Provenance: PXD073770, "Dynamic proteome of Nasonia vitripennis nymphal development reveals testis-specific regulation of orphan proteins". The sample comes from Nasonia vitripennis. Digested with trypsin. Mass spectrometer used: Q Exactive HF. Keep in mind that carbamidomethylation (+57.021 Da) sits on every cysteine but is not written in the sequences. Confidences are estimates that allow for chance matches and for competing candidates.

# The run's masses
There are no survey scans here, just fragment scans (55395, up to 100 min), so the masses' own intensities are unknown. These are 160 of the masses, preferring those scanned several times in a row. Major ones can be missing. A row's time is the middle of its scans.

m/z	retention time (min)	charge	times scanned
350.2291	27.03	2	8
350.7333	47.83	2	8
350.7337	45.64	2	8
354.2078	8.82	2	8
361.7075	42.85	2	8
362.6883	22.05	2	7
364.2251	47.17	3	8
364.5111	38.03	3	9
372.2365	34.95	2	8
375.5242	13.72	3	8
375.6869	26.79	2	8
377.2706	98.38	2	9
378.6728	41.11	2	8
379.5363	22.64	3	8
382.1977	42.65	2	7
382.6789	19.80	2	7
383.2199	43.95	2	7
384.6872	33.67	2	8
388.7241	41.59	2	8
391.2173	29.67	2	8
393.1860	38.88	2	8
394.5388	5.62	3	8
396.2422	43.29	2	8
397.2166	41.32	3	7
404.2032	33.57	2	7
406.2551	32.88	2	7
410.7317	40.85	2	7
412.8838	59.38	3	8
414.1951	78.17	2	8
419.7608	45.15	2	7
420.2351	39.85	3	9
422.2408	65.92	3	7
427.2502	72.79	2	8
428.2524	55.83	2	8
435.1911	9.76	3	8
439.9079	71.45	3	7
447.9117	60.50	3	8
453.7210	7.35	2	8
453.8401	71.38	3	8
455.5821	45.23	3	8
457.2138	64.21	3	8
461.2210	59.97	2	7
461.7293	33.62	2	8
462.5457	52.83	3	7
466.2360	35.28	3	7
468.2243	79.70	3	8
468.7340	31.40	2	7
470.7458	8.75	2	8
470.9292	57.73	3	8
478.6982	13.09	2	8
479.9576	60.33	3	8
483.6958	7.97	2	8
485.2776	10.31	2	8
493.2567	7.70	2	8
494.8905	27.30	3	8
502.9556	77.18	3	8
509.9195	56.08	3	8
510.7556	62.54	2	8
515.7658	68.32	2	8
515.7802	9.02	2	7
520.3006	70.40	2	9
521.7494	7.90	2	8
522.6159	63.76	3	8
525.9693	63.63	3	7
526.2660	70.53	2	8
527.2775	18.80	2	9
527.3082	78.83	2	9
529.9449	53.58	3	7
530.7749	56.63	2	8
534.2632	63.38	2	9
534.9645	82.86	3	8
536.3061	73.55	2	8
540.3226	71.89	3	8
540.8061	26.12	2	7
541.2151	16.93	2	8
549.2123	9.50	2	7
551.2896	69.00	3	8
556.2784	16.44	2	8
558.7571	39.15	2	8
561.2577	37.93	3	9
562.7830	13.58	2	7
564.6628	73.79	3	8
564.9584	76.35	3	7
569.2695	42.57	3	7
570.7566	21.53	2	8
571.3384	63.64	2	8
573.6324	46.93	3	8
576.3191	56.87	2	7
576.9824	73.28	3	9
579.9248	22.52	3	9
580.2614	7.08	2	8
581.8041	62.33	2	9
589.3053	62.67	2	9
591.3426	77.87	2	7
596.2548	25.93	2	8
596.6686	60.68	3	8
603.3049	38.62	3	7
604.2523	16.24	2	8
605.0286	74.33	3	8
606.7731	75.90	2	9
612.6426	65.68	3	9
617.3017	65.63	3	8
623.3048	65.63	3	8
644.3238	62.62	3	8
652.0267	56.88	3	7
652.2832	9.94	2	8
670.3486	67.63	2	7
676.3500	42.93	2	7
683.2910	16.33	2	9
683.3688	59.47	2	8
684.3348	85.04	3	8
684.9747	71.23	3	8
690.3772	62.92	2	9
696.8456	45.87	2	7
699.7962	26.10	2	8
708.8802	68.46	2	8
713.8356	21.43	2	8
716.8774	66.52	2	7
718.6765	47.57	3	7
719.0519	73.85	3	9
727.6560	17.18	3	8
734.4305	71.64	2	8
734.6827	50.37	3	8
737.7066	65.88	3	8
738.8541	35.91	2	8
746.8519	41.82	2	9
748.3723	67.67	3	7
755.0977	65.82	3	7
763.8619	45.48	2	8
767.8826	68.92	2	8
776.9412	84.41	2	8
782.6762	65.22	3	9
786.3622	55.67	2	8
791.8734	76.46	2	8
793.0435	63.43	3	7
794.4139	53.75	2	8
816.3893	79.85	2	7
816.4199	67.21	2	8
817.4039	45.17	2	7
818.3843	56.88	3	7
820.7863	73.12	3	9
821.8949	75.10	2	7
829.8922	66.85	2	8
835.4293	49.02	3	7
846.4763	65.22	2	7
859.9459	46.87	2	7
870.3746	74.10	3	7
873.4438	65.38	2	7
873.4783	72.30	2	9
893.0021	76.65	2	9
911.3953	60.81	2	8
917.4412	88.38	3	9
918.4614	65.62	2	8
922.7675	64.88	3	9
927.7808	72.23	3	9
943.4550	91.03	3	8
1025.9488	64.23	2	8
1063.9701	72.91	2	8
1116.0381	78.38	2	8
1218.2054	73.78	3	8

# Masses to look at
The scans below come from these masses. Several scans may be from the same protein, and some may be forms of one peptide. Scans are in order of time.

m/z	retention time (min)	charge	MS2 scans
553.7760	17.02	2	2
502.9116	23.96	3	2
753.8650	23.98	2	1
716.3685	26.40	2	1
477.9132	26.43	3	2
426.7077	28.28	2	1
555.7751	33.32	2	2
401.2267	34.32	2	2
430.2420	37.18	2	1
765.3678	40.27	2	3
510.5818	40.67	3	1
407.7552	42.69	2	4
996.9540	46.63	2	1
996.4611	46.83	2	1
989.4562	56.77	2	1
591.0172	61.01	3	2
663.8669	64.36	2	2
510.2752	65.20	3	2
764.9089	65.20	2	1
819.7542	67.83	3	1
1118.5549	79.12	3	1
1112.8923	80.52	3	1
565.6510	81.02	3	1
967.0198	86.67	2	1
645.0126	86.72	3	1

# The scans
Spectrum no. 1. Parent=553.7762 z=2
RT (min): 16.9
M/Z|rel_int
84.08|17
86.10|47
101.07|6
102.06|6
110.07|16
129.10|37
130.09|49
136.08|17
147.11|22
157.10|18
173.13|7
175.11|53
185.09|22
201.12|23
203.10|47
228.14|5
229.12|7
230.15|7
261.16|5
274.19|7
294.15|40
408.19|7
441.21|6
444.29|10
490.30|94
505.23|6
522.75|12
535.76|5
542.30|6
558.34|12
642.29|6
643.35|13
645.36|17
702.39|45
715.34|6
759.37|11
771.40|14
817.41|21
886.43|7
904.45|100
Possible identities:
#1 TTSDGSNGIVR	0.99
Source protein: Uncharacterized protein (A0A7M7H5T0)
Ions assigned: 274.19 -> y2 | 444.29 -> y4 | 558.34 -> y5 | 645.36 -> y6 | 702.39 -> y7 | 817.41 -> y8 | 904.45 -> y9 | 203.10 -> b2 | 886.43 -> y9-H2O | 185.09 -> b2-H2O | 175.11 -> a2 | 86.10 -> imm L/I

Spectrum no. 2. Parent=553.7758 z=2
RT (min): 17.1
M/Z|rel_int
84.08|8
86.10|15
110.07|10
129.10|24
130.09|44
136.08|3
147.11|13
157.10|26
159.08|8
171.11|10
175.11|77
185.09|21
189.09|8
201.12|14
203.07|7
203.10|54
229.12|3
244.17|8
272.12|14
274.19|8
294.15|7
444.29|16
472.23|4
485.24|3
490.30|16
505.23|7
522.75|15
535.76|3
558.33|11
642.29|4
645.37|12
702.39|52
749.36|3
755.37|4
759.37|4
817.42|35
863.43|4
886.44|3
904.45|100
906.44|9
The same precursor as scan 1 and at about the same time. Recurring here: scan 1's b2, y2, y4, y5, y6, y7, y8 and y9.
Possible identities:
#1 TTSDGSNGIVR	0.99
Source protein: Uncharacterized protein (A0A7M7H5T0)
Ions assigned: 274.19 -> y2 | 444.29 -> y4 | 558.33 -> y5 | 645.37 -> y6 | 702.39 -> y7 | 817.42 -> y8 | 904.45 -> y9 | 203.10 -> b2 | 886.44 -> y9-H2O | 185.09 -> b2-H2O | 272.12 -> b3-H2O | 175.11 -> a2 | 171.11 -> GI internal | 189.09 -> TS internal | 203.07 -> SD internal | 86.10 -> imm L/I

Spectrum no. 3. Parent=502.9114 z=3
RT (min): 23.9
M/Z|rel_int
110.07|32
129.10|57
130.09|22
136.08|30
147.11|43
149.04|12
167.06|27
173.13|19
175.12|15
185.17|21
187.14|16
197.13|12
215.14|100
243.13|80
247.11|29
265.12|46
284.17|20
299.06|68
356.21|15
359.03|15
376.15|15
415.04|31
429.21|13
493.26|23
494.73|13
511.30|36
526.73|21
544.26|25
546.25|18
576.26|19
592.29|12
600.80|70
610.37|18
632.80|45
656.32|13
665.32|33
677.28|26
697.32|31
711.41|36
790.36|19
Possible identities:
#1 IELVGDRDSNNM[Oxidation]K	0.99
Source protein: Uncharacterized protein (A0A7M7H5T0)
Ions assigned: 147.11 -> y1 | 526.73 -> y9^2 | 576.26 -> y10^2 | 632.80 -> y11^2 | 697.32 -> y12^2 | 243.13 -> b2 | 356.21 -> b3 | 493.26 -> b9^2 | 129.10 -> y1-H2O | 130.09 -> y1-NH3 | 494.73 -> y9-CH4SO^2 | 544.26 -> y10-CH4SO^2 | 600.80 -> y11-CH4SO^2 | 665.32 -> y12-CH4SO^2 | 215.14 -> a2

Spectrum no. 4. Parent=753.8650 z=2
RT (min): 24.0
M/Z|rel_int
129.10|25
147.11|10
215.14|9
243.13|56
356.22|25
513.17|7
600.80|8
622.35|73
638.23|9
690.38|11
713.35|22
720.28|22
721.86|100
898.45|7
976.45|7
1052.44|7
Same neutral mass as scan 3, in a different charge state and at about the same time. Recurring here: that scan's b2, b3 and y1.
Possible identities:
#1 IELVGDRDSNNM[Oxidation]K	0.90
Source protein: Uncharacterized protein (A0A7M7H5T0)
Ions assigned: 147.11 -> y1 | 1052.44 -> y9 | 243.13 -> b2 | 356.22 -> b3 | 898.45 -> b8 | 129.10 -> y1-H2O | 215.14 -> a2 | 721.86 -> precursor-CH4SO^2

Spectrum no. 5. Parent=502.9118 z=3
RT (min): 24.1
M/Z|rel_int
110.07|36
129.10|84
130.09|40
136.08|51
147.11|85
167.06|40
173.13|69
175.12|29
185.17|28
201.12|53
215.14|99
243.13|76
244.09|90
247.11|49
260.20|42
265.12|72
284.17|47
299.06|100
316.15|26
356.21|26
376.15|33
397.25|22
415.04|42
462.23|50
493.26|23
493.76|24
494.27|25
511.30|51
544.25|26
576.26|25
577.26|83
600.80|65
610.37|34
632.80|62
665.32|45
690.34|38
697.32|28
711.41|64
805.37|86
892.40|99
Same precursor as scan 3 and at about the same time. Shared peaks include that scan's b2, b3, y1, y10^2, y11^2 and y12^2.
Possible identities:
#1 IELVGDRDSNNM[Oxidation]K	0.90
Source protein: Uncharacterized protein (A0A7M7H5T0)
Ions assigned: 147.11 -> y1 | 576.26 -> y10^2 | 632.80 -> y11^2 | 697.32 -> y12^2 | 243.13 -> b2 | 356.21 -> b3 | 129.10 -> y1-H2O | 130.09 -> y1-NH3 | 600.80 -> y11-CH4SO^2 | 665.32 -> y12-CH4SO^2 | 215.14 -> a2
Likely co-fragmented peptide: LSDLDGETR (2+), giving 175.12 -> y1 | 201.12 -> b2 | 316.15 -> b3 | 462.23 -> y4 | 577.26 -> y5 | 690.34 -> y6 | 805.37 -> y7 | 892.40 -> y8

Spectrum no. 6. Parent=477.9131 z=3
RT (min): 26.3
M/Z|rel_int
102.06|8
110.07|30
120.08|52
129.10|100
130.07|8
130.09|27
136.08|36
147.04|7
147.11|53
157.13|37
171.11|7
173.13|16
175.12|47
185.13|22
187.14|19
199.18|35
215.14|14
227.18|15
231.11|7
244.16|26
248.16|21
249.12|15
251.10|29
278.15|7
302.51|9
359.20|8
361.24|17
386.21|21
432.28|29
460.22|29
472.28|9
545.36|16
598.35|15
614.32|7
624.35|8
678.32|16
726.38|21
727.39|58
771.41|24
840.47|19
Possible identities:
#1 SLHSSCTNIALTK	0.90
Source protein: Uncharacterized protein (A0A7M7H5T0)
Ions assigned: 147.11 -> y1 | 248.16 -> y2 | 361.24 -> y3 | 432.28 -> y4 | 545.36 -> y5 | 129.10 -> y1-H2O | 130.09 -> y1-NH3 | 173.13 -> a2 | 110.07 -> imm H

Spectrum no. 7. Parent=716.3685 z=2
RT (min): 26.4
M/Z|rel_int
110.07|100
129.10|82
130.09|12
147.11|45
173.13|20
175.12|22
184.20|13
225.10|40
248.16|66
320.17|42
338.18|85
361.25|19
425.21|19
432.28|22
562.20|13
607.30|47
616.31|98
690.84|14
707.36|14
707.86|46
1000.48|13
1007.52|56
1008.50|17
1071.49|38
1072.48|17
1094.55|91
The same neutral mass as scan 6, at another charge and at about the same time. The peaks in common include scan 6's y1, y2, y3 and y4.
Possible identities:
#1 SLHSSCTNIALTK	0.99
Source protein: Uncharacterized protein (A0A7M7H5T0)
Ions assigned: 147.11 -> y1 | 248.16 -> y2 | 361.25 -> y3 | 432.28 -> y4 | 1007.52 -> y9 | 1094.55 -> y10 | 616.31 -> y11^2 | 338.18 -> b3 | 425.21 -> b4 | 1071.49 -> b10 | 129.10 -> y1-H2O | 130.09 -> y1-NH3 | 607.30 -> y11-H2O^2 | 320.17 -> b3-H2O | 173.13 -> a2 | 707.36 -> precursor-H2O^2 | 707.86 -> precursor-NH3^2 | 225.10 -> HS internal | 110.07 -> imm H

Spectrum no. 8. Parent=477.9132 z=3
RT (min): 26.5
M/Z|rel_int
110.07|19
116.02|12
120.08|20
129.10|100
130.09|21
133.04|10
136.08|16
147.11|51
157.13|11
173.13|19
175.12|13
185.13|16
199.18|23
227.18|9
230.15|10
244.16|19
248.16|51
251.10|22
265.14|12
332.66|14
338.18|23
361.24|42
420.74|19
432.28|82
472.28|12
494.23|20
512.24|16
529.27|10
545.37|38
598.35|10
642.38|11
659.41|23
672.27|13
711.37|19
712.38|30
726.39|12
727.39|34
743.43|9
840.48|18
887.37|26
The same precursor as scan 6 and at about the same time. Shared peaks include that scan's y1, y2, y3, y4 and y5.
Possible identities:
#1 SLHSSCTNIALTK	0.99
Source protein: Uncharacterized protein (A0A7M7H5T0)
Ions assigned: 147.11 -> y1 | 248.16 -> y2 | 361.24 -> y3 | 432.28 -> y4 | 545.37 -> y5 | 659.41 -> y6 | 338.18 -> b3 | 512.24 -> b5 | 672.27 -> b6 | 887.37 -> b8 | 129.10 -> y1-H2O | 130.09 -> y1-NH3 | 230.15 -> y2-H2O | 642.38 -> y6-NH3 | 743.43 -> y7-NH3 | 494.23 -> b5-H2O | 173.13 -> a2 | 157.13 -> IA-CO internal | 185.13 -> IA internal | 110.07 -> imm H | 133.04 -> imm C(cam)

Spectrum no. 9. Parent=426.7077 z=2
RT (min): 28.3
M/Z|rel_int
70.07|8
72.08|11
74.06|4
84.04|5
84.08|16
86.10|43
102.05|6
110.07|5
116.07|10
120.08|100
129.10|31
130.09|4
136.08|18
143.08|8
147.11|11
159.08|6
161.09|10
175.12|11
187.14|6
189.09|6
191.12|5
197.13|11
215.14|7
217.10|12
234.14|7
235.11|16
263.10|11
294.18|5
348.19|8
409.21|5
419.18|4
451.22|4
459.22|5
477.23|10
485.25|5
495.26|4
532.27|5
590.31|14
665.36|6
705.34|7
Possible identities:
#1 FDIENSK	0.99
Source protein: Uncharacterized protein (A0A7M7H5T0)
Ions assigned: 147.11 -> y1 | 234.14 -> y2 | 348.19 -> y3 | 477.23 -> y4 | 590.31 -> y5 | 705.34 -> y6 | 263.10 -> b2 | 129.10 -> y1-H2O | 130.09 -> y1-NH3 | 459.22 -> y4-H2O | 235.11 -> a2 | 84.04 -> imm E-H2O | 84.08 -> imm K-NH3 | 86.10 -> imm L/I | 102.05 -> imm E | 120.08 -> imm F

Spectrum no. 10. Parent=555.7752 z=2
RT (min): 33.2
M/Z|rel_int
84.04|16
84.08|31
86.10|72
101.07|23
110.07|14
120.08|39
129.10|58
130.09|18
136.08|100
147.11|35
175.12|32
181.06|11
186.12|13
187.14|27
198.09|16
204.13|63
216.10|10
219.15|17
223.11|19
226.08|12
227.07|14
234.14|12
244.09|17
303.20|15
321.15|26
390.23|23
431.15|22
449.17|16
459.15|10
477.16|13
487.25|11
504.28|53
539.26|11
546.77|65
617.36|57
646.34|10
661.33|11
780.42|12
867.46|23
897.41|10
Possible identities:
#1 QDSYLNSVGK	0.99
Source protein: Uncharacterized protein (A0A7M7H5T0)
Ions assigned: 147.11 -> y1 | 204.13 -> y2 | 303.20 -> y3 | 390.23 -> y4 | 504.28 -> y5 | 617.36 -> y6 | 780.42 -> y7 | 867.46 -> y8 | 244.09 -> b2 | 129.10 -> y1-H2O | 130.09 -> y1-NH3 | 186.12 -> y2-H2O | 487.25 -> y5-NH3 | 226.08 -> b2-H2O | 227.07 -> b2-NH3 | 477.16 -> b4-NH3 | 101.07 -> a1 | 216.10 -> a2 | 546.77 -> precursor-H2O^2 | 84.04 -> imm Q-NH3 | 84.08 -> imm K-NH3 | 86.10 -> imm L/I | 136.08 -> imm Y

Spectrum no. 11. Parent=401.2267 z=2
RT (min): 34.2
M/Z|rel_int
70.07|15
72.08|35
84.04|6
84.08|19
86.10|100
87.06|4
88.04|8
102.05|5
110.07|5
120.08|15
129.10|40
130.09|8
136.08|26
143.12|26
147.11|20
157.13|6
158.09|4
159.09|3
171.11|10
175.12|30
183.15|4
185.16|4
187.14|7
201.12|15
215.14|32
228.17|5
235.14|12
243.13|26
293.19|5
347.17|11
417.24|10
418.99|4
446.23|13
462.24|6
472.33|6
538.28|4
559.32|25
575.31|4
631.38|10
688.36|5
Possible identities:
#1 IELVGDR	0.90
#2 LELVGDR	0.05
The sequence fits with Ile and with Leu.
Source protein: Uncharacterized protein (A0A7M7H5T0)
Ions assigned (best match): 175.12 -> y1 | 347.17 -> y3 | 446.23 -> y4 | 559.32 -> y5 | 688.36 -> y6 | 243.13 -> b2 | 158.09 -> y1-NH3 | 215.14 -> a2 | 72.08 -> imm V | 84.04 -> imm E-H2O | 86.10 -> imm L/I | 88.04 -> imm D | 102.05 -> imm E

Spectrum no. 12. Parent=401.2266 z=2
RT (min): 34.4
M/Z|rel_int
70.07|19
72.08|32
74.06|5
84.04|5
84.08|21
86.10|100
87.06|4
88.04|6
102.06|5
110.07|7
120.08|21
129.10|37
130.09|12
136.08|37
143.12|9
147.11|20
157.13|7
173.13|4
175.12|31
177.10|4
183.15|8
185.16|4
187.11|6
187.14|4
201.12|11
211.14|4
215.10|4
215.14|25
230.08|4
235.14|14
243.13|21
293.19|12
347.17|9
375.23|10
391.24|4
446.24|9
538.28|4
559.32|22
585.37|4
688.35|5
The same precursor as scan 11 and at about the same time. The peaks in common include scan 11's b2, y1, y3, y4, y5 and y6.
Possible identities:
#1 IELVGDR	0.85
#2 LELVGDR	0.05
The sequence fits with Ile and with Leu.
Source protein: Uncharacterized protein (A0A7M7H5T0)
Ions assigned (best match): 175.12 -> y1 | 347.17 -> y3 | 446.24 -> y4 | 559.32 -> y5 | 688.35 -> y6 | 243.13 -> b2 | 215.14 -> a2 | 72.08 -> imm V | 84.04 -> imm E-H2O | 86.10 -> imm L/I | 88.04 -> imm D | 102.06 -> imm E

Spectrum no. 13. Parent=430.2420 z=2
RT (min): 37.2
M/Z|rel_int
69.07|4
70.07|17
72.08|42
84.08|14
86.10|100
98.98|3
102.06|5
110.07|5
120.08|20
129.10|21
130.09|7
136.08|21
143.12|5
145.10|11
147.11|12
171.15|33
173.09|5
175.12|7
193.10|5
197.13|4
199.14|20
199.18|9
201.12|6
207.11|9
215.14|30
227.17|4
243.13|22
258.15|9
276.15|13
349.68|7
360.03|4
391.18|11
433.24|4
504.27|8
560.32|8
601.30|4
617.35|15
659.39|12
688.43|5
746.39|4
Possible identities:
#1 IEIIDEK	0.99
Source protein: Uncharacterized protein (A0A7M7H5T0)
Ions assigned: 147.11 -> y1 | 276.15 -> y2 | 391.18 -> y3 | 504.27 -> y4 | 617.35 -> y5 | 746.39 -> y6 | 243.13 -> b2 | 129.10 -> y1-H2O | 130.09 -> y1-NH3 | 258.15 -> y2-H2O | 215.14 -> a2 | 199.18 -> II-CO internal | 227.17 -> II internal | 84.08 -> imm K-NH3 | 86.10 -> imm L/I | 102.06 -> imm E

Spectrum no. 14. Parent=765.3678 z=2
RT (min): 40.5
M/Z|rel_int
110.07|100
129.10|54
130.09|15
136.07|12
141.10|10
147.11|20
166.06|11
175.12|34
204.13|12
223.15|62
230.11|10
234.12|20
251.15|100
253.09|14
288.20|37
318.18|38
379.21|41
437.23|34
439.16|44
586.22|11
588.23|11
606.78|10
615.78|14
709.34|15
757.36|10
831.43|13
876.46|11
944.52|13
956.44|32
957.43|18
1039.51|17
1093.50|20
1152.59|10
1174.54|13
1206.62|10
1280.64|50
Possible identities:
#1 ADHDFLNANTINGK	0.99
Source protein: Uncharacterized protein (A0A7M7H5T0)
Ions assigned: 147.11 -> y1 | 204.13 -> y2 | 318.18 -> y3 | 831.43 -> y8 | 944.52 -> y9 | 1206.62 -> y11 | 439.16 -> b4 | 586.22 -> b5 | 606.78 -> b11^2 | 129.10 -> y1-H2O | 130.09 -> y1-NH3 | 110.07 -> imm H

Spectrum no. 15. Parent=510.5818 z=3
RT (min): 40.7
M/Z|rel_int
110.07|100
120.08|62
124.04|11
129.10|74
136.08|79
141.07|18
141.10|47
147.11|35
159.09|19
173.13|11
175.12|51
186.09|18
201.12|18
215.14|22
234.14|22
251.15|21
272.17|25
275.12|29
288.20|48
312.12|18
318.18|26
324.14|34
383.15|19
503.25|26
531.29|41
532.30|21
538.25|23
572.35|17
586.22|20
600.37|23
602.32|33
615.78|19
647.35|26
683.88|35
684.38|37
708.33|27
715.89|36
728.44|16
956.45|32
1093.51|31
The same neutral mass as scan 14, at another charge and at about the same time. Shared peaks include that scan's b5, y1 and y3.
Possible identities:
#1 ADHDFLNANTINGK	0.90
Source protein: Uncharacterized protein (A0A7M7H5T0)
Ions assigned: 147.11 -> y1 | 318.18 -> y3 | 532.30 -> y5 | 586.22 -> b5 | 129.10 -> y1-H2O | 110.07 -> imm H | 120.08 -> imm F

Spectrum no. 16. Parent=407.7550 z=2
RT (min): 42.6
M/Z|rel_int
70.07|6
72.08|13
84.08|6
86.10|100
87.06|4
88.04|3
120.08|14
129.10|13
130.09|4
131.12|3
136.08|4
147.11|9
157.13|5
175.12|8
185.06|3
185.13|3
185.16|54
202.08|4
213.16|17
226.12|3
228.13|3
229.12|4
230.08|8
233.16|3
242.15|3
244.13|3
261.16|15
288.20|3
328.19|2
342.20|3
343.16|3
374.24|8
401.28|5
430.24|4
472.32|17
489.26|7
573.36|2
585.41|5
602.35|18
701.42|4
Possible identities:
#1 IVIDINK	0.95
Source protein: Uncharacterized protein (A0A7M7H5T0)
Ions assigned: 147.11 -> y1 | 261.16 -> y2 | 374.24 -> y3 | 489.26 -> y4 | 602.35 -> y5 | 701.42 -> y6 | 213.16 -> b2 | 129.10 -> y1-H2O | 130.09 -> y1-NH3 | 244.13 -> y2-NH3 | 342.20 -> y6-H2O^2 | 185.16 -> a2 | 228.13 -> IN internal | 229.12 -> ID internal | 328.19 -> VID internal | 343.16 -> DIN internal | 72.08 -> imm V | 84.08 -> imm K-NH3 | 86.10 -> imm L/I | 87.06 -> imm N | 88.04 -> imm D

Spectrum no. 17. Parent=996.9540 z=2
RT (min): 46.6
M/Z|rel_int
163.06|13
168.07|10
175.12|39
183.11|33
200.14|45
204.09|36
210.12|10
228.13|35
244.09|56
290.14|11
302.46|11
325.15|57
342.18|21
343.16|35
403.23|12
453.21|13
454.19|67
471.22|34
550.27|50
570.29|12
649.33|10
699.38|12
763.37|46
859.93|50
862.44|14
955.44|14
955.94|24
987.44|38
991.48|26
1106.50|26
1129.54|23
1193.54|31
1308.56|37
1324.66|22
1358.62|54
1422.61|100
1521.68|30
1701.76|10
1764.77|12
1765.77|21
Possible identities:
#1 QVNEVNDSDEVNVM[Oxidation]IDR picked at isotope +1	0.99
Source protein: Uncharacterized protein (A0A7M7H5T0)
Ions assigned: 175.12 -> y1 | 290.14 -> y2 | 403.23 -> y3 | 550.27 -> y4 | 649.33 -> y5 | 763.37 -> y6 | 862.44 -> y7 | 991.48 -> y8 | 1106.50 -> y9 | 1193.54 -> y10 | 1308.56 -> y11 | 1422.61 -> y12 | 1521.68 -> y13 | 1764.77 -> y15 | 228.13 -> b2 | 342.18 -> b3 | 471.22 -> b4 | 570.29 -> b5 | 699.38 -> y6-CH4SO | 1129.54 -> y10-CH4SO | 1358.62 -> y12-CH4SO | 210.12 -> b2-H2O | 325.15 -> b3-NH3 | 453.21 -> b4-H2O | 454.19 -> b4-NH3 | 200.14 -> a2 | 987.44 -> precursor-H2O^2 | 244.09 -> NE internal | 343.16 -> VNE internal | 1765.77 -> y15 iso1

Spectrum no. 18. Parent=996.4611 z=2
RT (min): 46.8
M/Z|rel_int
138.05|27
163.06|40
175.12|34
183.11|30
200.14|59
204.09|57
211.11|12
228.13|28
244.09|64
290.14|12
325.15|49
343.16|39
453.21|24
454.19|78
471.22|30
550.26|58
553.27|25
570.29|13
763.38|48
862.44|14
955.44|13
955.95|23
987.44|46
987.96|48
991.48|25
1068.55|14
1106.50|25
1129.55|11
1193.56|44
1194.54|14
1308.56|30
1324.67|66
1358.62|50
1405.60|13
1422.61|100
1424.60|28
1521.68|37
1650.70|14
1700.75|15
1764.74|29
Possible identities:
#1 QVNEVNDSDEVNVM[Oxidation]IDR	0.90
Source protein: Uncharacterized protein (A0A7M7H5T0)
Ions assigned: 175.12 -> y1 | 290.14 -> y2 | 550.26 -> y4 | 763.38 -> y6 | 862.44 -> y7 | 991.48 -> y8 | 1106.50 -> y9 | 1193.56 -> y10 | 1308.56 -> y11 | 1422.61 -> y12 | 1521.68 -> y13 | 1650.70 -> y14 | 1764.74 -> y15 | 228.13 -> b2 | 471.22 -> b4 | 570.29 -> b5 | 1129.55 -> y10-CH4SO | 1358.62 -> y12-CH4SO | 1405.60 -> y12-NH3 | 1700.75 -> y15-CH4SO | 211.11 -> b2-NH3 | 325.15 -> b3-NH3 | 453.21 -> b4-H2O | 454.19 -> b4-NH3 | 553.27 -> b5-NH3 | 200.14 -> a2 | 987.44 -> precursor-H2O^2 | 244.09 -> NE internal | 343.16 -> VNE internal

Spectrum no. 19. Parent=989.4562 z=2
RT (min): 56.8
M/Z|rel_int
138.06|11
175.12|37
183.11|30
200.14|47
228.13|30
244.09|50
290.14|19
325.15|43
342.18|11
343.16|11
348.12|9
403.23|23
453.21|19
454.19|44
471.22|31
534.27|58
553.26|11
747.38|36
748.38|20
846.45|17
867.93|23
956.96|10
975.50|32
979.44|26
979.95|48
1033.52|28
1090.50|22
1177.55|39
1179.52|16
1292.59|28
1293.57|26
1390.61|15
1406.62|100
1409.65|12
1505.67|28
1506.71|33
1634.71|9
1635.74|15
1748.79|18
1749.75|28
Possible identities:
#1 QVNEVNDSDEVNVMIDR picked at isotope +2	0.99
Source protein: Uncharacterized protein (A0A7M7H5T0)
Ions assigned: 175.12 -> y1 | 290.14 -> y2 | 403.23 -> y3 | 534.27 -> y4 | 747.38 -> y6 | 846.45 -> y7 | 975.50 -> y8 | 1090.50 -> y9 | 1177.55 -> y10 | 1292.59 -> y11 | 1406.62 -> y12 | 1505.67 -> y13 | 1634.71 -> y14 | 1748.79 -> y15 | 228.13 -> b2 | 342.18 -> b3 | 471.22 -> b4 | 325.15 -> b3-NH3 | 453.21 -> b4-H2O | 454.19 -> b4-NH3 | 553.26 -> b5-NH3 | 200.14 -> a2 | 979.44 -> precursor-H2O^2 | 979.95 -> precursor-NH3^2 | 244.09 -> NE internal | 343.16 -> VNE internal

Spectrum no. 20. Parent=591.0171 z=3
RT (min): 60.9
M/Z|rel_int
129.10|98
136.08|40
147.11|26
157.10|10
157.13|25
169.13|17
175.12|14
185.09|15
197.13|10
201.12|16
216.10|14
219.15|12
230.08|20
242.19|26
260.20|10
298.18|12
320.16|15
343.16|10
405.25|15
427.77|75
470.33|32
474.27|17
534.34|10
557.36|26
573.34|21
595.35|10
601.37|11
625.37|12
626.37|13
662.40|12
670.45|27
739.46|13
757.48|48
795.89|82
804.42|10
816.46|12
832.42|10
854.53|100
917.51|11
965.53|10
Possible identities:
#1 IKYPVGTGTPSISPLIK	0.99
Source protein: Uncharacterized protein (A0A7M7H5T0)
Ions assigned: 147.11 -> y1 | 260.20 -> y2 | 470.33 -> y4 | 557.36 -> y5 | 670.45 -> y6 | 757.48 -> y7 | 854.53 -> y8 | 427.77 -> y8^2 | 242.19 -> b2 | 405.25 -> b3 | 601.37 -> b5 | 816.46 -> b8 | 917.51 -> b9 | 129.10 -> y1-H2O | 626.37 -> y13-H2O^2 | 157.10 -> VG internal | 169.13 -> PV-CO internal | 185.09 -> PS internal | 197.13 -> PV internal | 201.12 -> SI internal | 216.10 -> GTG internal | 298.18 -> PSI internal | 343.16 -> GTPS internal | 595.35 -> PSISPL internal | 136.08 -> imm Y

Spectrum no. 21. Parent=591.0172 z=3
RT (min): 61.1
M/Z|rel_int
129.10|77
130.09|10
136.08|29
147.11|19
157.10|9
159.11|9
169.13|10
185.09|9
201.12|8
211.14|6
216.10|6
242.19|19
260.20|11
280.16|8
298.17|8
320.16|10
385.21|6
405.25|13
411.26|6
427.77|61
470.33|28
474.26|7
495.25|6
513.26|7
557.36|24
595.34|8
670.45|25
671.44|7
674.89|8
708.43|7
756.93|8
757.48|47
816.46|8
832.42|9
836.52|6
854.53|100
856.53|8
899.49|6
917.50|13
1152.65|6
Same precursor as scan 20 and at about the same time. Shared peaks include scan 20's y1, y2, y4, y5, y6, y7, y8 and y8^2.
Possible identities:
#1 IKYPVGTGTPSISPLIK	0.99
Source protein: Uncharacterized protein (A0A7M7H5T0)
Ions assigned: 147.11 -> y1 | 260.20 -> y2 | 470.33 -> y4 | 557.36 -> y5 | 670.45 -> y6 | 757.48 -> y7 | 854.53 -> y8 | 427.77 -> y8^2 | 242.19 -> b2 | 405.25 -> b3 | 816.46 -> b8 | 917.50 -> b9 | 129.10 -> y1-H2O | 130.09 -> y1-NH3 | 836.52 -> y8-H2O | 1152.65 -> y12-H2O | 674.89 -> y14-H2O^2 | 899.49 -> b9-H2O | 157.10 -> VG internal | 185.09 -> PS internal | 201.12 -> SI internal | 211.14 -> PL internal | 216.10 -> GTG internal | 280.16 -> PSI-H2O internal | 298.17 -> PSI internal | 385.21 -> PSIS internal | 411.26 -> ISPL internal | 513.26 -> PVGTGT internal | 595.34 -> PSISPL internal | 136.08 -> imm Y

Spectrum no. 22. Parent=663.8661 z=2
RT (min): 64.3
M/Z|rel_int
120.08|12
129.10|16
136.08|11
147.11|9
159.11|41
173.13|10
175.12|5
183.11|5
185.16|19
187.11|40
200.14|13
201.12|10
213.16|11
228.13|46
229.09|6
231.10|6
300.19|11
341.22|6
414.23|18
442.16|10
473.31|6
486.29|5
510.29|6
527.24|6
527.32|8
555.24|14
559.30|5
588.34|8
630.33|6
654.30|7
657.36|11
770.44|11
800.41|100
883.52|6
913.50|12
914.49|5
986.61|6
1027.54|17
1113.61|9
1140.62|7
Possible identities:
#1 SVLNIPDDNIVK	0.99
Source protein: Uncharacterized protein (A0A7M7H5T0)
Ions assigned: 147.11 -> y1 | 473.31 -> y4 | 588.34 -> y5 | 800.41 -> y7 | 913.50 -> y8 | 1027.54 -> y9 | 1140.62 -> y10 | 187.11 -> b2 | 300.19 -> b3 | 414.23 -> b4 | 527.32 -> b5 | 129.10 -> y1-H2O | 510.29 -> b5-NH3 | 159.11 -> a2 | 200.14 -> LN-CO internal | 228.13 -> LN internal | 341.22 -> LNI internal | 442.16 -> PDDN internal | 555.24 -> PDDNI internal | 654.30 -> PDDNIV internal
Likely co-fragmented peptide: IVTEILGNPELK (2+), giving 213.16 -> b2 | 486.29 -> y4 | 657.36 -> y6 | 770.44 -> y7 | 883.52 -> y8 | 1113.61 -> y10

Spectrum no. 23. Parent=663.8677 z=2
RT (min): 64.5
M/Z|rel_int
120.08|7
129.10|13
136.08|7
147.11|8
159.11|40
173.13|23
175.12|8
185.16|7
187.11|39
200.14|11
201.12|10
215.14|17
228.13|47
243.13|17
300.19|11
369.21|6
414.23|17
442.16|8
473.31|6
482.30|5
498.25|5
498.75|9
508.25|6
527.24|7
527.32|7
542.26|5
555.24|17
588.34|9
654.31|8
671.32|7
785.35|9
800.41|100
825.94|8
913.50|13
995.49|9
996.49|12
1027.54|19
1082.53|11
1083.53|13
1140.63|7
The same precursor as scan 22 and at about the same time. Recurring here: that scan's b5, y1, y4, y5, y7, y8, y9 and y10.
Possible identities:
#1 SVLNIPDDNIVK	0.99
Source protein: Uncharacterized protein (A0A7M7H5T0)
Ions assigned: 147.11 -> y1 | 473.31 -> y4 | 588.34 -> y5 | 800.41 -> y7 | 913.50 -> y8 | 1027.54 -> y9 | 1140.63 -> y10 | 187.11 -> b2 | 300.19 -> b3 | 414.23 -> b4 | 527.32 -> b5 | 129.10 -> y1-H2O | 159.11 -> a2 | 200.14 -> LN-CO internal | 228.13 -> LN internal | 442.16 -> PDDN internal | 555.24 -> PDDNI internal | 654.31 -> PDDNIV internal

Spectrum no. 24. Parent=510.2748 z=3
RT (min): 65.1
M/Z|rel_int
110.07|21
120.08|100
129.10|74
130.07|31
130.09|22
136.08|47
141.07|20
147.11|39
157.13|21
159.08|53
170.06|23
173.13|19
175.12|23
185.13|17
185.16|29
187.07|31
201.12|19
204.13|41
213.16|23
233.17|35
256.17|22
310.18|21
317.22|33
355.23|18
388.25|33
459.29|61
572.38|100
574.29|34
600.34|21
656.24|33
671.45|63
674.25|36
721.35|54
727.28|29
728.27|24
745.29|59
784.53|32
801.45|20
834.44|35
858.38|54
Possible identities:
#1 GHYDNSALVLAALGK	0.99
Source protein: Uncharacterized protein (A0A7M7H5T0)
Ions assigned: 147.11 -> y1 | 204.13 -> y2 | 317.22 -> y3 | 388.25 -> y4 | 459.29 -> y5 | 572.38 -> y6 | 671.45 -> y7 | 784.53 -> y8 | 674.25 -> b6 | 745.29 -> b7 | 858.38 -> b8 | 129.10 -> y1-H2O | 130.09 -> y1-NH3 | 656.24 -> b6-H2O | 727.28 -> b7-H2O | 728.27 -> b7-NH3 | 141.07 -> SA-H2O internal | 157.13 -> AL-CO internal | 159.08 -> SA internal | 185.13 -> AL internal | 185.16 -> LV-CO internal | 213.16 -> LV internal | 256.17 -> LAA internal | 355.23 -> VLAA internal | 110.07 -> imm H | 136.08 -> imm Y

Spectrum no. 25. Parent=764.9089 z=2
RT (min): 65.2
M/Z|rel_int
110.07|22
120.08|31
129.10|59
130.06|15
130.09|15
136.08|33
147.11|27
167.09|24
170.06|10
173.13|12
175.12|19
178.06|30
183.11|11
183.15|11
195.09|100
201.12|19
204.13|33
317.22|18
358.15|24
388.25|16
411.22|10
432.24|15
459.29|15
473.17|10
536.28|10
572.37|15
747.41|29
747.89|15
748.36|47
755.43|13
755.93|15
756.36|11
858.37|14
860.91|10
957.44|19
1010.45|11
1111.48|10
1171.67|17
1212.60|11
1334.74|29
Same neutral mass as scan 24, at another charge and at about the same time. Recurring here: that scan's b8, y1, y2, y3, y4, y5 and y6.
Possible identities:
#1 GHYDNSALVLAALGK	0.99
Source protein: Uncharacterized protein (A0A7M7H5T0)
Ions assigned: 147.11 -> y1 | 204.13 -> y2 | 317.22 -> y3 | 388.25 -> y4 | 459.29 -> y5 | 572.37 -> y6 | 1171.67 -> y12 | 1334.74 -> y13 | 195.09 -> b2 | 358.15 -> b3 | 473.17 -> b4 | 858.37 -> b8 | 957.44 -> b9 | 1212.60 -> b12 | 129.10 -> y1-H2O | 130.09 -> y1-NH3 | 167.09 -> a2 | 110.07 -> imm H | 136.08 -> imm Y

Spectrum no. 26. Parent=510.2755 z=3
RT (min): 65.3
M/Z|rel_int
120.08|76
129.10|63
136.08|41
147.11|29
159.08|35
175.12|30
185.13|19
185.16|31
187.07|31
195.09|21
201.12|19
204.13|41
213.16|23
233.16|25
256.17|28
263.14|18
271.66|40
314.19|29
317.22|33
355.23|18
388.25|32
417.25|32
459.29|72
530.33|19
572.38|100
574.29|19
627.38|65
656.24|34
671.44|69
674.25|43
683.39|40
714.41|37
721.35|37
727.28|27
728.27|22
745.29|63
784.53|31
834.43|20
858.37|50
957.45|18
Same neutral mass as scan 25, at another charge and at about the same time. Shared peaks include that scan's b8, b9, y1, y2, y3, y4, y5 and y6.
Possible identities:
#1 GHYDNSALVLAALGK	0.99
Source protein: Uncharacterized protein (A0A7M7H5T0)
Ions assigned: 147.11 -> y1 | 204.13 -> y2 | 317.22 -> y3 | 388.25 -> y4 | 459.29 -> y5 | 572.38 -> y6 | 671.44 -> y7 | 784.53 -> y8 | 195.09 -> b2 | 674.25 -> b6 | 745.29 -> b7 | 858.37 -> b8 | 957.45 -> b9 | 129.10 -> y1-H2O | 656.24 -> b6-H2O | 727.28 -> b7-H2O | 728.27 -> b7-NH3 | 159.08 -> SA internal | 185.13 -> AL internal | 185.16 -> LV-CO internal | 213.16 -> LV internal | 256.17 -> LAA internal | 355.23 -> VLAA internal | 136.08 -> imm Y

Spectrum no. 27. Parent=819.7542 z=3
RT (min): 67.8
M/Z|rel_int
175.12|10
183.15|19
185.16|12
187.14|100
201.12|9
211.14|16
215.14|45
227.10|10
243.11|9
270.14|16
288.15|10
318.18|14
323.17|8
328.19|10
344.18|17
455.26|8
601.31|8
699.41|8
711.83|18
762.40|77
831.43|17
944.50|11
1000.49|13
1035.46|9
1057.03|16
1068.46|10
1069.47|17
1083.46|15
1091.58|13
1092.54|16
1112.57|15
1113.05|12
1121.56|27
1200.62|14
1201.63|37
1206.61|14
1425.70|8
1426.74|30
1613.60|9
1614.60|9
Possible identities:
#1 TIEIDLNKADHDFLNANTINGK picked at isotope +1	0.90
Source protein: Uncharacterized protein (A0A7M7H5T0)
Ions assigned: 318.18 -> y3 | 831.43 -> y8 | 1091.58 -> y10 | 1206.61 -> y11 | 1000.49 -> y18^2 | 1057.03 -> y19^2 | 1121.56 -> y20^2 | 215.14 -> b2 | 344.18 -> b3 | 1113.05 -> y20-NH3^2 | 455.26 -> b8-H2O^2 | 187.14 -> a2

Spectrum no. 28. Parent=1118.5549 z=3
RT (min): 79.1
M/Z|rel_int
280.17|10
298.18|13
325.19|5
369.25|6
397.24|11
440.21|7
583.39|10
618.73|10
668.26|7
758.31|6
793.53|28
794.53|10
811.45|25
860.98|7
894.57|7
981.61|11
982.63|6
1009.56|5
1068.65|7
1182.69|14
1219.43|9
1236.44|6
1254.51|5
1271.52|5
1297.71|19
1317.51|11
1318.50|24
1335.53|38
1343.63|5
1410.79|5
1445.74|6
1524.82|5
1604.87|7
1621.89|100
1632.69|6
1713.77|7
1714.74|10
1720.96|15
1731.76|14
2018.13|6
Possible identities:
#1 QHEQSYM[Oxidation]SNDVPTVVPNIDNSSTPLPVVLR picked at isotope +1	0.90
Source protein: Uncharacterized protein (A0A7M7H5T0)
Ions assigned: 583.39 -> y5 | 793.53 -> y7 | 894.57 -> y8 | 981.61 -> y9 | 1068.65 -> y10 | 1182.69 -> y11 | 1297.71 -> y12 | 1410.79 -> y13 | 1524.82 -> y14 | 1621.89 -> y15 | 811.45 -> y15^2 | 1720.96 -> y16 | 860.98 -> y16^2 | 2018.13 -> y19 | 1009.56 -> y19^2 | 1236.44 -> b10 | 618.73 -> b10^2 | 1335.53 -> b11 | 668.26 -> b11^2 | 1632.69 -> b14 | 1731.76 -> b15 | 1604.87 -> y15-NH3 | 1219.43 -> b10-NH3 | 1317.51 -> b11-H2O | 1318.50 -> b11-NH3 | 758.31 -> b13-H2O^2 | 1713.77 -> b15-H2O | 1714.74 -> b15-NH3 | 280.17 -> VPT-H2O internal | 298.18 -> VPT internal | 325.19 -> PNI internal | 397.24 -> VPTV internal | 440.21 -> PNID internal

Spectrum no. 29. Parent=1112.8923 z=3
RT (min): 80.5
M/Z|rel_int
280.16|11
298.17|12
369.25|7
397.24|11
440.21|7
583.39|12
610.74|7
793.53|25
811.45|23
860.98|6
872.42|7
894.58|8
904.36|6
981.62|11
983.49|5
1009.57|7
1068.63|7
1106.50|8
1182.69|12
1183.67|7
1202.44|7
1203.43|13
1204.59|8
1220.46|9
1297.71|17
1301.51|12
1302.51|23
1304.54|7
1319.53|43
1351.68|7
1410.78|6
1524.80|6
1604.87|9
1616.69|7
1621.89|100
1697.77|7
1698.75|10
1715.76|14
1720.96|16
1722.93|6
Possible identities:
#1 QHEQSYMSNDVPTVVPNIDNSSTPLPVVLR	0.90
Source protein: Uncharacterized protein (A0A7M7H5T0)
Ions assigned: 583.39 -> y5 | 793.53 -> y7 | 894.58 -> y8 | 981.62 -> y9 | 1068.63 -> y10 | 1182.69 -> y11 | 1297.71 -> y12 | 1410.78 -> y13 | 1621.89 -> y15 | 811.45 -> y15^2 | 1720.96 -> y16 | 860.98 -> y16^2 | 1009.57 -> y19^2 | 904.36 -> b7 | 1220.46 -> b10 | 610.74 -> b10^2 | 1319.53 -> b11 | 1616.69 -> b14 | 1715.76 -> b15 | 1604.87 -> y15-NH3 | 1202.44 -> b10-H2O | 1203.43 -> b10-NH3 | 1301.51 -> b11-H2O | 1302.51 -> b11-NH3 | 1697.77 -> b15-H2O | 1698.75 -> b15-NH3 | 280.16 -> VPT-H2O internal | 298.17 -> VPT internal | 397.24 -> VPTV internal | 440.21 -> PNID internal

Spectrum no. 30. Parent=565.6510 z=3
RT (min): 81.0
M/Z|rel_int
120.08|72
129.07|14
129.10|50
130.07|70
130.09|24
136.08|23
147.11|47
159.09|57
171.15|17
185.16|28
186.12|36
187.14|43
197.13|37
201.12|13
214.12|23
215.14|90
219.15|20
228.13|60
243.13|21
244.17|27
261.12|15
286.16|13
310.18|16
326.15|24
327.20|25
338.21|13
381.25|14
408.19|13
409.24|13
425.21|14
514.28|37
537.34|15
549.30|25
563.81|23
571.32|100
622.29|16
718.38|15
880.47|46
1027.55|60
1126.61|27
Possible identities:
#1 EILNVVFDDIKVYK	0.99
Source protein: Uncharacterized protein (A0A7M7H5T0)
Ions assigned: 147.11 -> y1 | 310.18 -> y2 | 409.24 -> y3 | 537.34 -> y4 | 880.47 -> y7 | 1027.55 -> y8 | 514.28 -> y8^2 | 1126.61 -> y9 | 563.81 -> y9^2 | 243.13 -> b2 | 129.10 -> y1-H2O | 130.09 -> y1-NH3 | 338.21 -> b3-H2O | 215.14 -> a2 | 186.12 -> NV-CO internal | 214.12 -> NV internal | 228.13 -> LN internal | 327.20 -> LNV internal | 120.08 -> imm F | 136.08 -> imm Y

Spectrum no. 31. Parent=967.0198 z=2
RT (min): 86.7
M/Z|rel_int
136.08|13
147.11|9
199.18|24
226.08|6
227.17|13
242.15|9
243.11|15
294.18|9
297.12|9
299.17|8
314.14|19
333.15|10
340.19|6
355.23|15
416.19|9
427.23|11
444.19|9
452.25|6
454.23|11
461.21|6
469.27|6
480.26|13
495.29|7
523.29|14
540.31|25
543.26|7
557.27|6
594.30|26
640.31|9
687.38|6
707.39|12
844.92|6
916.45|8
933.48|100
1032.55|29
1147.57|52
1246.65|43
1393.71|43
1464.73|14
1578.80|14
Possible identities:
#1 LIQNAFVDVPEINWFK	0.90
Source protein: Uncharacterized protein (A0A7M7H5T0)
Ions assigned: 147.11 -> y1 | 294.18 -> y2 | 480.26 -> y3 | 594.30 -> y4 | 707.39 -> y5 | 933.48 -> y7 | 1032.55 -> y8 | 1147.57 -> y9 | 1246.65 -> y10 | 1393.71 -> y11 | 1464.73 -> y12 | 1578.80 -> y13 | 227.17 -> b2 | 355.23 -> b3 | 469.27 -> b4 | 540.31 -> b5 | 687.38 -> b6 | 916.45 -> y7-NH3 | 844.92 -> y14-H2O^2 | 452.25 -> b4-NH3 | 523.29 -> b5-NH3 | 199.18 -> a2 | 242.15 -> IQ internal | 243.11 -> QN internal | 314.14 -> QNA internal | 333.15 -> NAF internal | 340.19 -> PEI internal | 427.23 -> IQNA internal | 454.23 -> PEIN internal | 461.21 -> QNAF internal | 543.26 -> EINW internal | 640.31 -> PEINW internal

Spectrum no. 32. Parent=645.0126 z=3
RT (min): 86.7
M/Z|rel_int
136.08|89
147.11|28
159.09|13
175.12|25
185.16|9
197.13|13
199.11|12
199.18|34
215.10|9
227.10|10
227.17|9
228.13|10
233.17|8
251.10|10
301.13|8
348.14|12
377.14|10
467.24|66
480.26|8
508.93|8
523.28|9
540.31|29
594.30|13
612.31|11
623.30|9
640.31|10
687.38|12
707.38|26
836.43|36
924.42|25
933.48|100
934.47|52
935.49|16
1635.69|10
The same neutral mass as scan 31, in a different charge state and at about the same time. Recurring here: scan 31's b2, b5, b6, y1, y3, y4, y5 and y7.
Possible identities:
#1 LIQNAFVDVPEINWFK	0.99
Source protein: Uncharacterized protein (A0A7M7H5T0)
Ions assigned: 147.11 -> y1 | 480.26 -> y3 | 594.30 -> y4 | 707.38 -> y5 | 836.43 -> y6 | 933.48 -> y7 | 467.24 -> y7^2 | 227.17 -> b2 | 540.31 -> b5 | 687.38 -> b6 | 523.28 -> b5-NH3 | 199.18 -> a2 | 197.13 -> VP internal | 199.11 -> PE-CO internal | 215.10 -> VD internal | 227.10 -> PE internal | 228.13 -> IN internal | 301.13 -> NW internal | 640.31 -> PEINW internal | 159.09 -> imm W

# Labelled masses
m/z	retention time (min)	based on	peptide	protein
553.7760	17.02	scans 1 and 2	TTSDGSNGIVR	Uncharacterized protein (A0A7M7H5T0)
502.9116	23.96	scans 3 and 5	IELVGDRDSNNM[Oxidation]K	Uncharacterized protein (A0A7M7H5T0)
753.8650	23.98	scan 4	IELVGDRDSNNM[Oxidation]K	Uncharacterized protein (A0A7M7H5T0)
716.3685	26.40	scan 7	SLHSSCTNIALTK	Uncharacterized protein (A0A7M7H5T0)
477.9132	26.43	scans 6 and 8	SLHSSCTNIALTK	Uncharacterized protein (A0A7M7H5T0)
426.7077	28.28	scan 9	FDIENSK	Uncharacterized protein (A0A7M7H5T0)
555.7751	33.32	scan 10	QDSYLNSVGK	Uncharacterized protein (A0A7M7H5T0)
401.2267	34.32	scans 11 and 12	IELVGDR	Uncharacterized protein (A0A7M7H5T0)
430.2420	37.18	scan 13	IEIIDEK	Uncharacterized protein (A0A7M7H5T0)
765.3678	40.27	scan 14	ADHDFLNANTINGK	Uncharacterized protein (A0A7M7H5T0)
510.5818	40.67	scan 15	ADHDFLNANTINGK	Uncharacterized protein (A0A7M7H5T0)
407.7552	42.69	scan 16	IVIDINK	Uncharacterized protein (A0A7M7H5T0)
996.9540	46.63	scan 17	QVNEVNDSDEVNVM[Oxidation]IDR picked at isotope +1	Uncharacterized protein (A0A7M7H5T0)
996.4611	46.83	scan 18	QVNEVNDSDEVNVM[Oxidation]IDR	Uncharacterized protein (A0A7M7H5T0)
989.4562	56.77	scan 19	QVNEVNDSDEVNVMIDR picked at isotope +2	Uncharacterized protein (A0A7M7H5T0)
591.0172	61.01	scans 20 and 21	IKYPVGTGTPSISPLIK	Uncharacterized protein (A0A7M7H5T0)
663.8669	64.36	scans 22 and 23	SVLNIPDDNIVK	Uncharacterized protein (A0A7M7H5T0)
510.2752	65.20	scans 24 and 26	GHYDNSALVLAALGK	Uncharacterized protein (A0A7M7H5T0)
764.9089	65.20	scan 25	GHYDNSALVLAALGK	Uncharacterized protein (A0A7M7H5T0)
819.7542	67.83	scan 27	TIEIDLNKADHDFLNANTINGK picked at isotope +1	Uncharacterized protein (A0A7M7H5T0)
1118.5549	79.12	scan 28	QHEQSYM[Oxidation]SNDVPTVVPNIDNSSTPLPVVLR picked at isotope +1	Uncharacterized protein (A0A7M7H5T0)
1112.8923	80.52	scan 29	QHEQSYMSNDVPTVVPNIDNSSTPLPVVLR	Uncharacterized protein (A0A7M7H5T0)
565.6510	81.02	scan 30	EILNVVFDDIKVYK	Uncharacterized protein (A0A7M7H5T0)
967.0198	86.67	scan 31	LIQNAFVDVPEINWFK	Uncharacterized protein (A0A7M7H5T0)
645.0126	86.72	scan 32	LIQNAFVDVPEINWFK	Uncharacterized protein (A0A7M7H5T0)

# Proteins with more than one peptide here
- Scans 1, 2, 3, 4, 5, 6, 7, 8, 9, 10, 11, 12, 13, 14, 15, 16, 17, 18, 19, 20, 21, 22, 23, 24, 25, 26, 27, 28, 29, 30, 31 and 32: 17 peptides of Uncharacterized protein (A0A7M7H5T0). These scans cover residues 786-798, 800-814, 831-847, 871-892, 923-948, 960-966, 987-993, 1028-1038, 1072-1095, 1118-1147, 1165-1193 and 1242-1251 of its 2005 residues.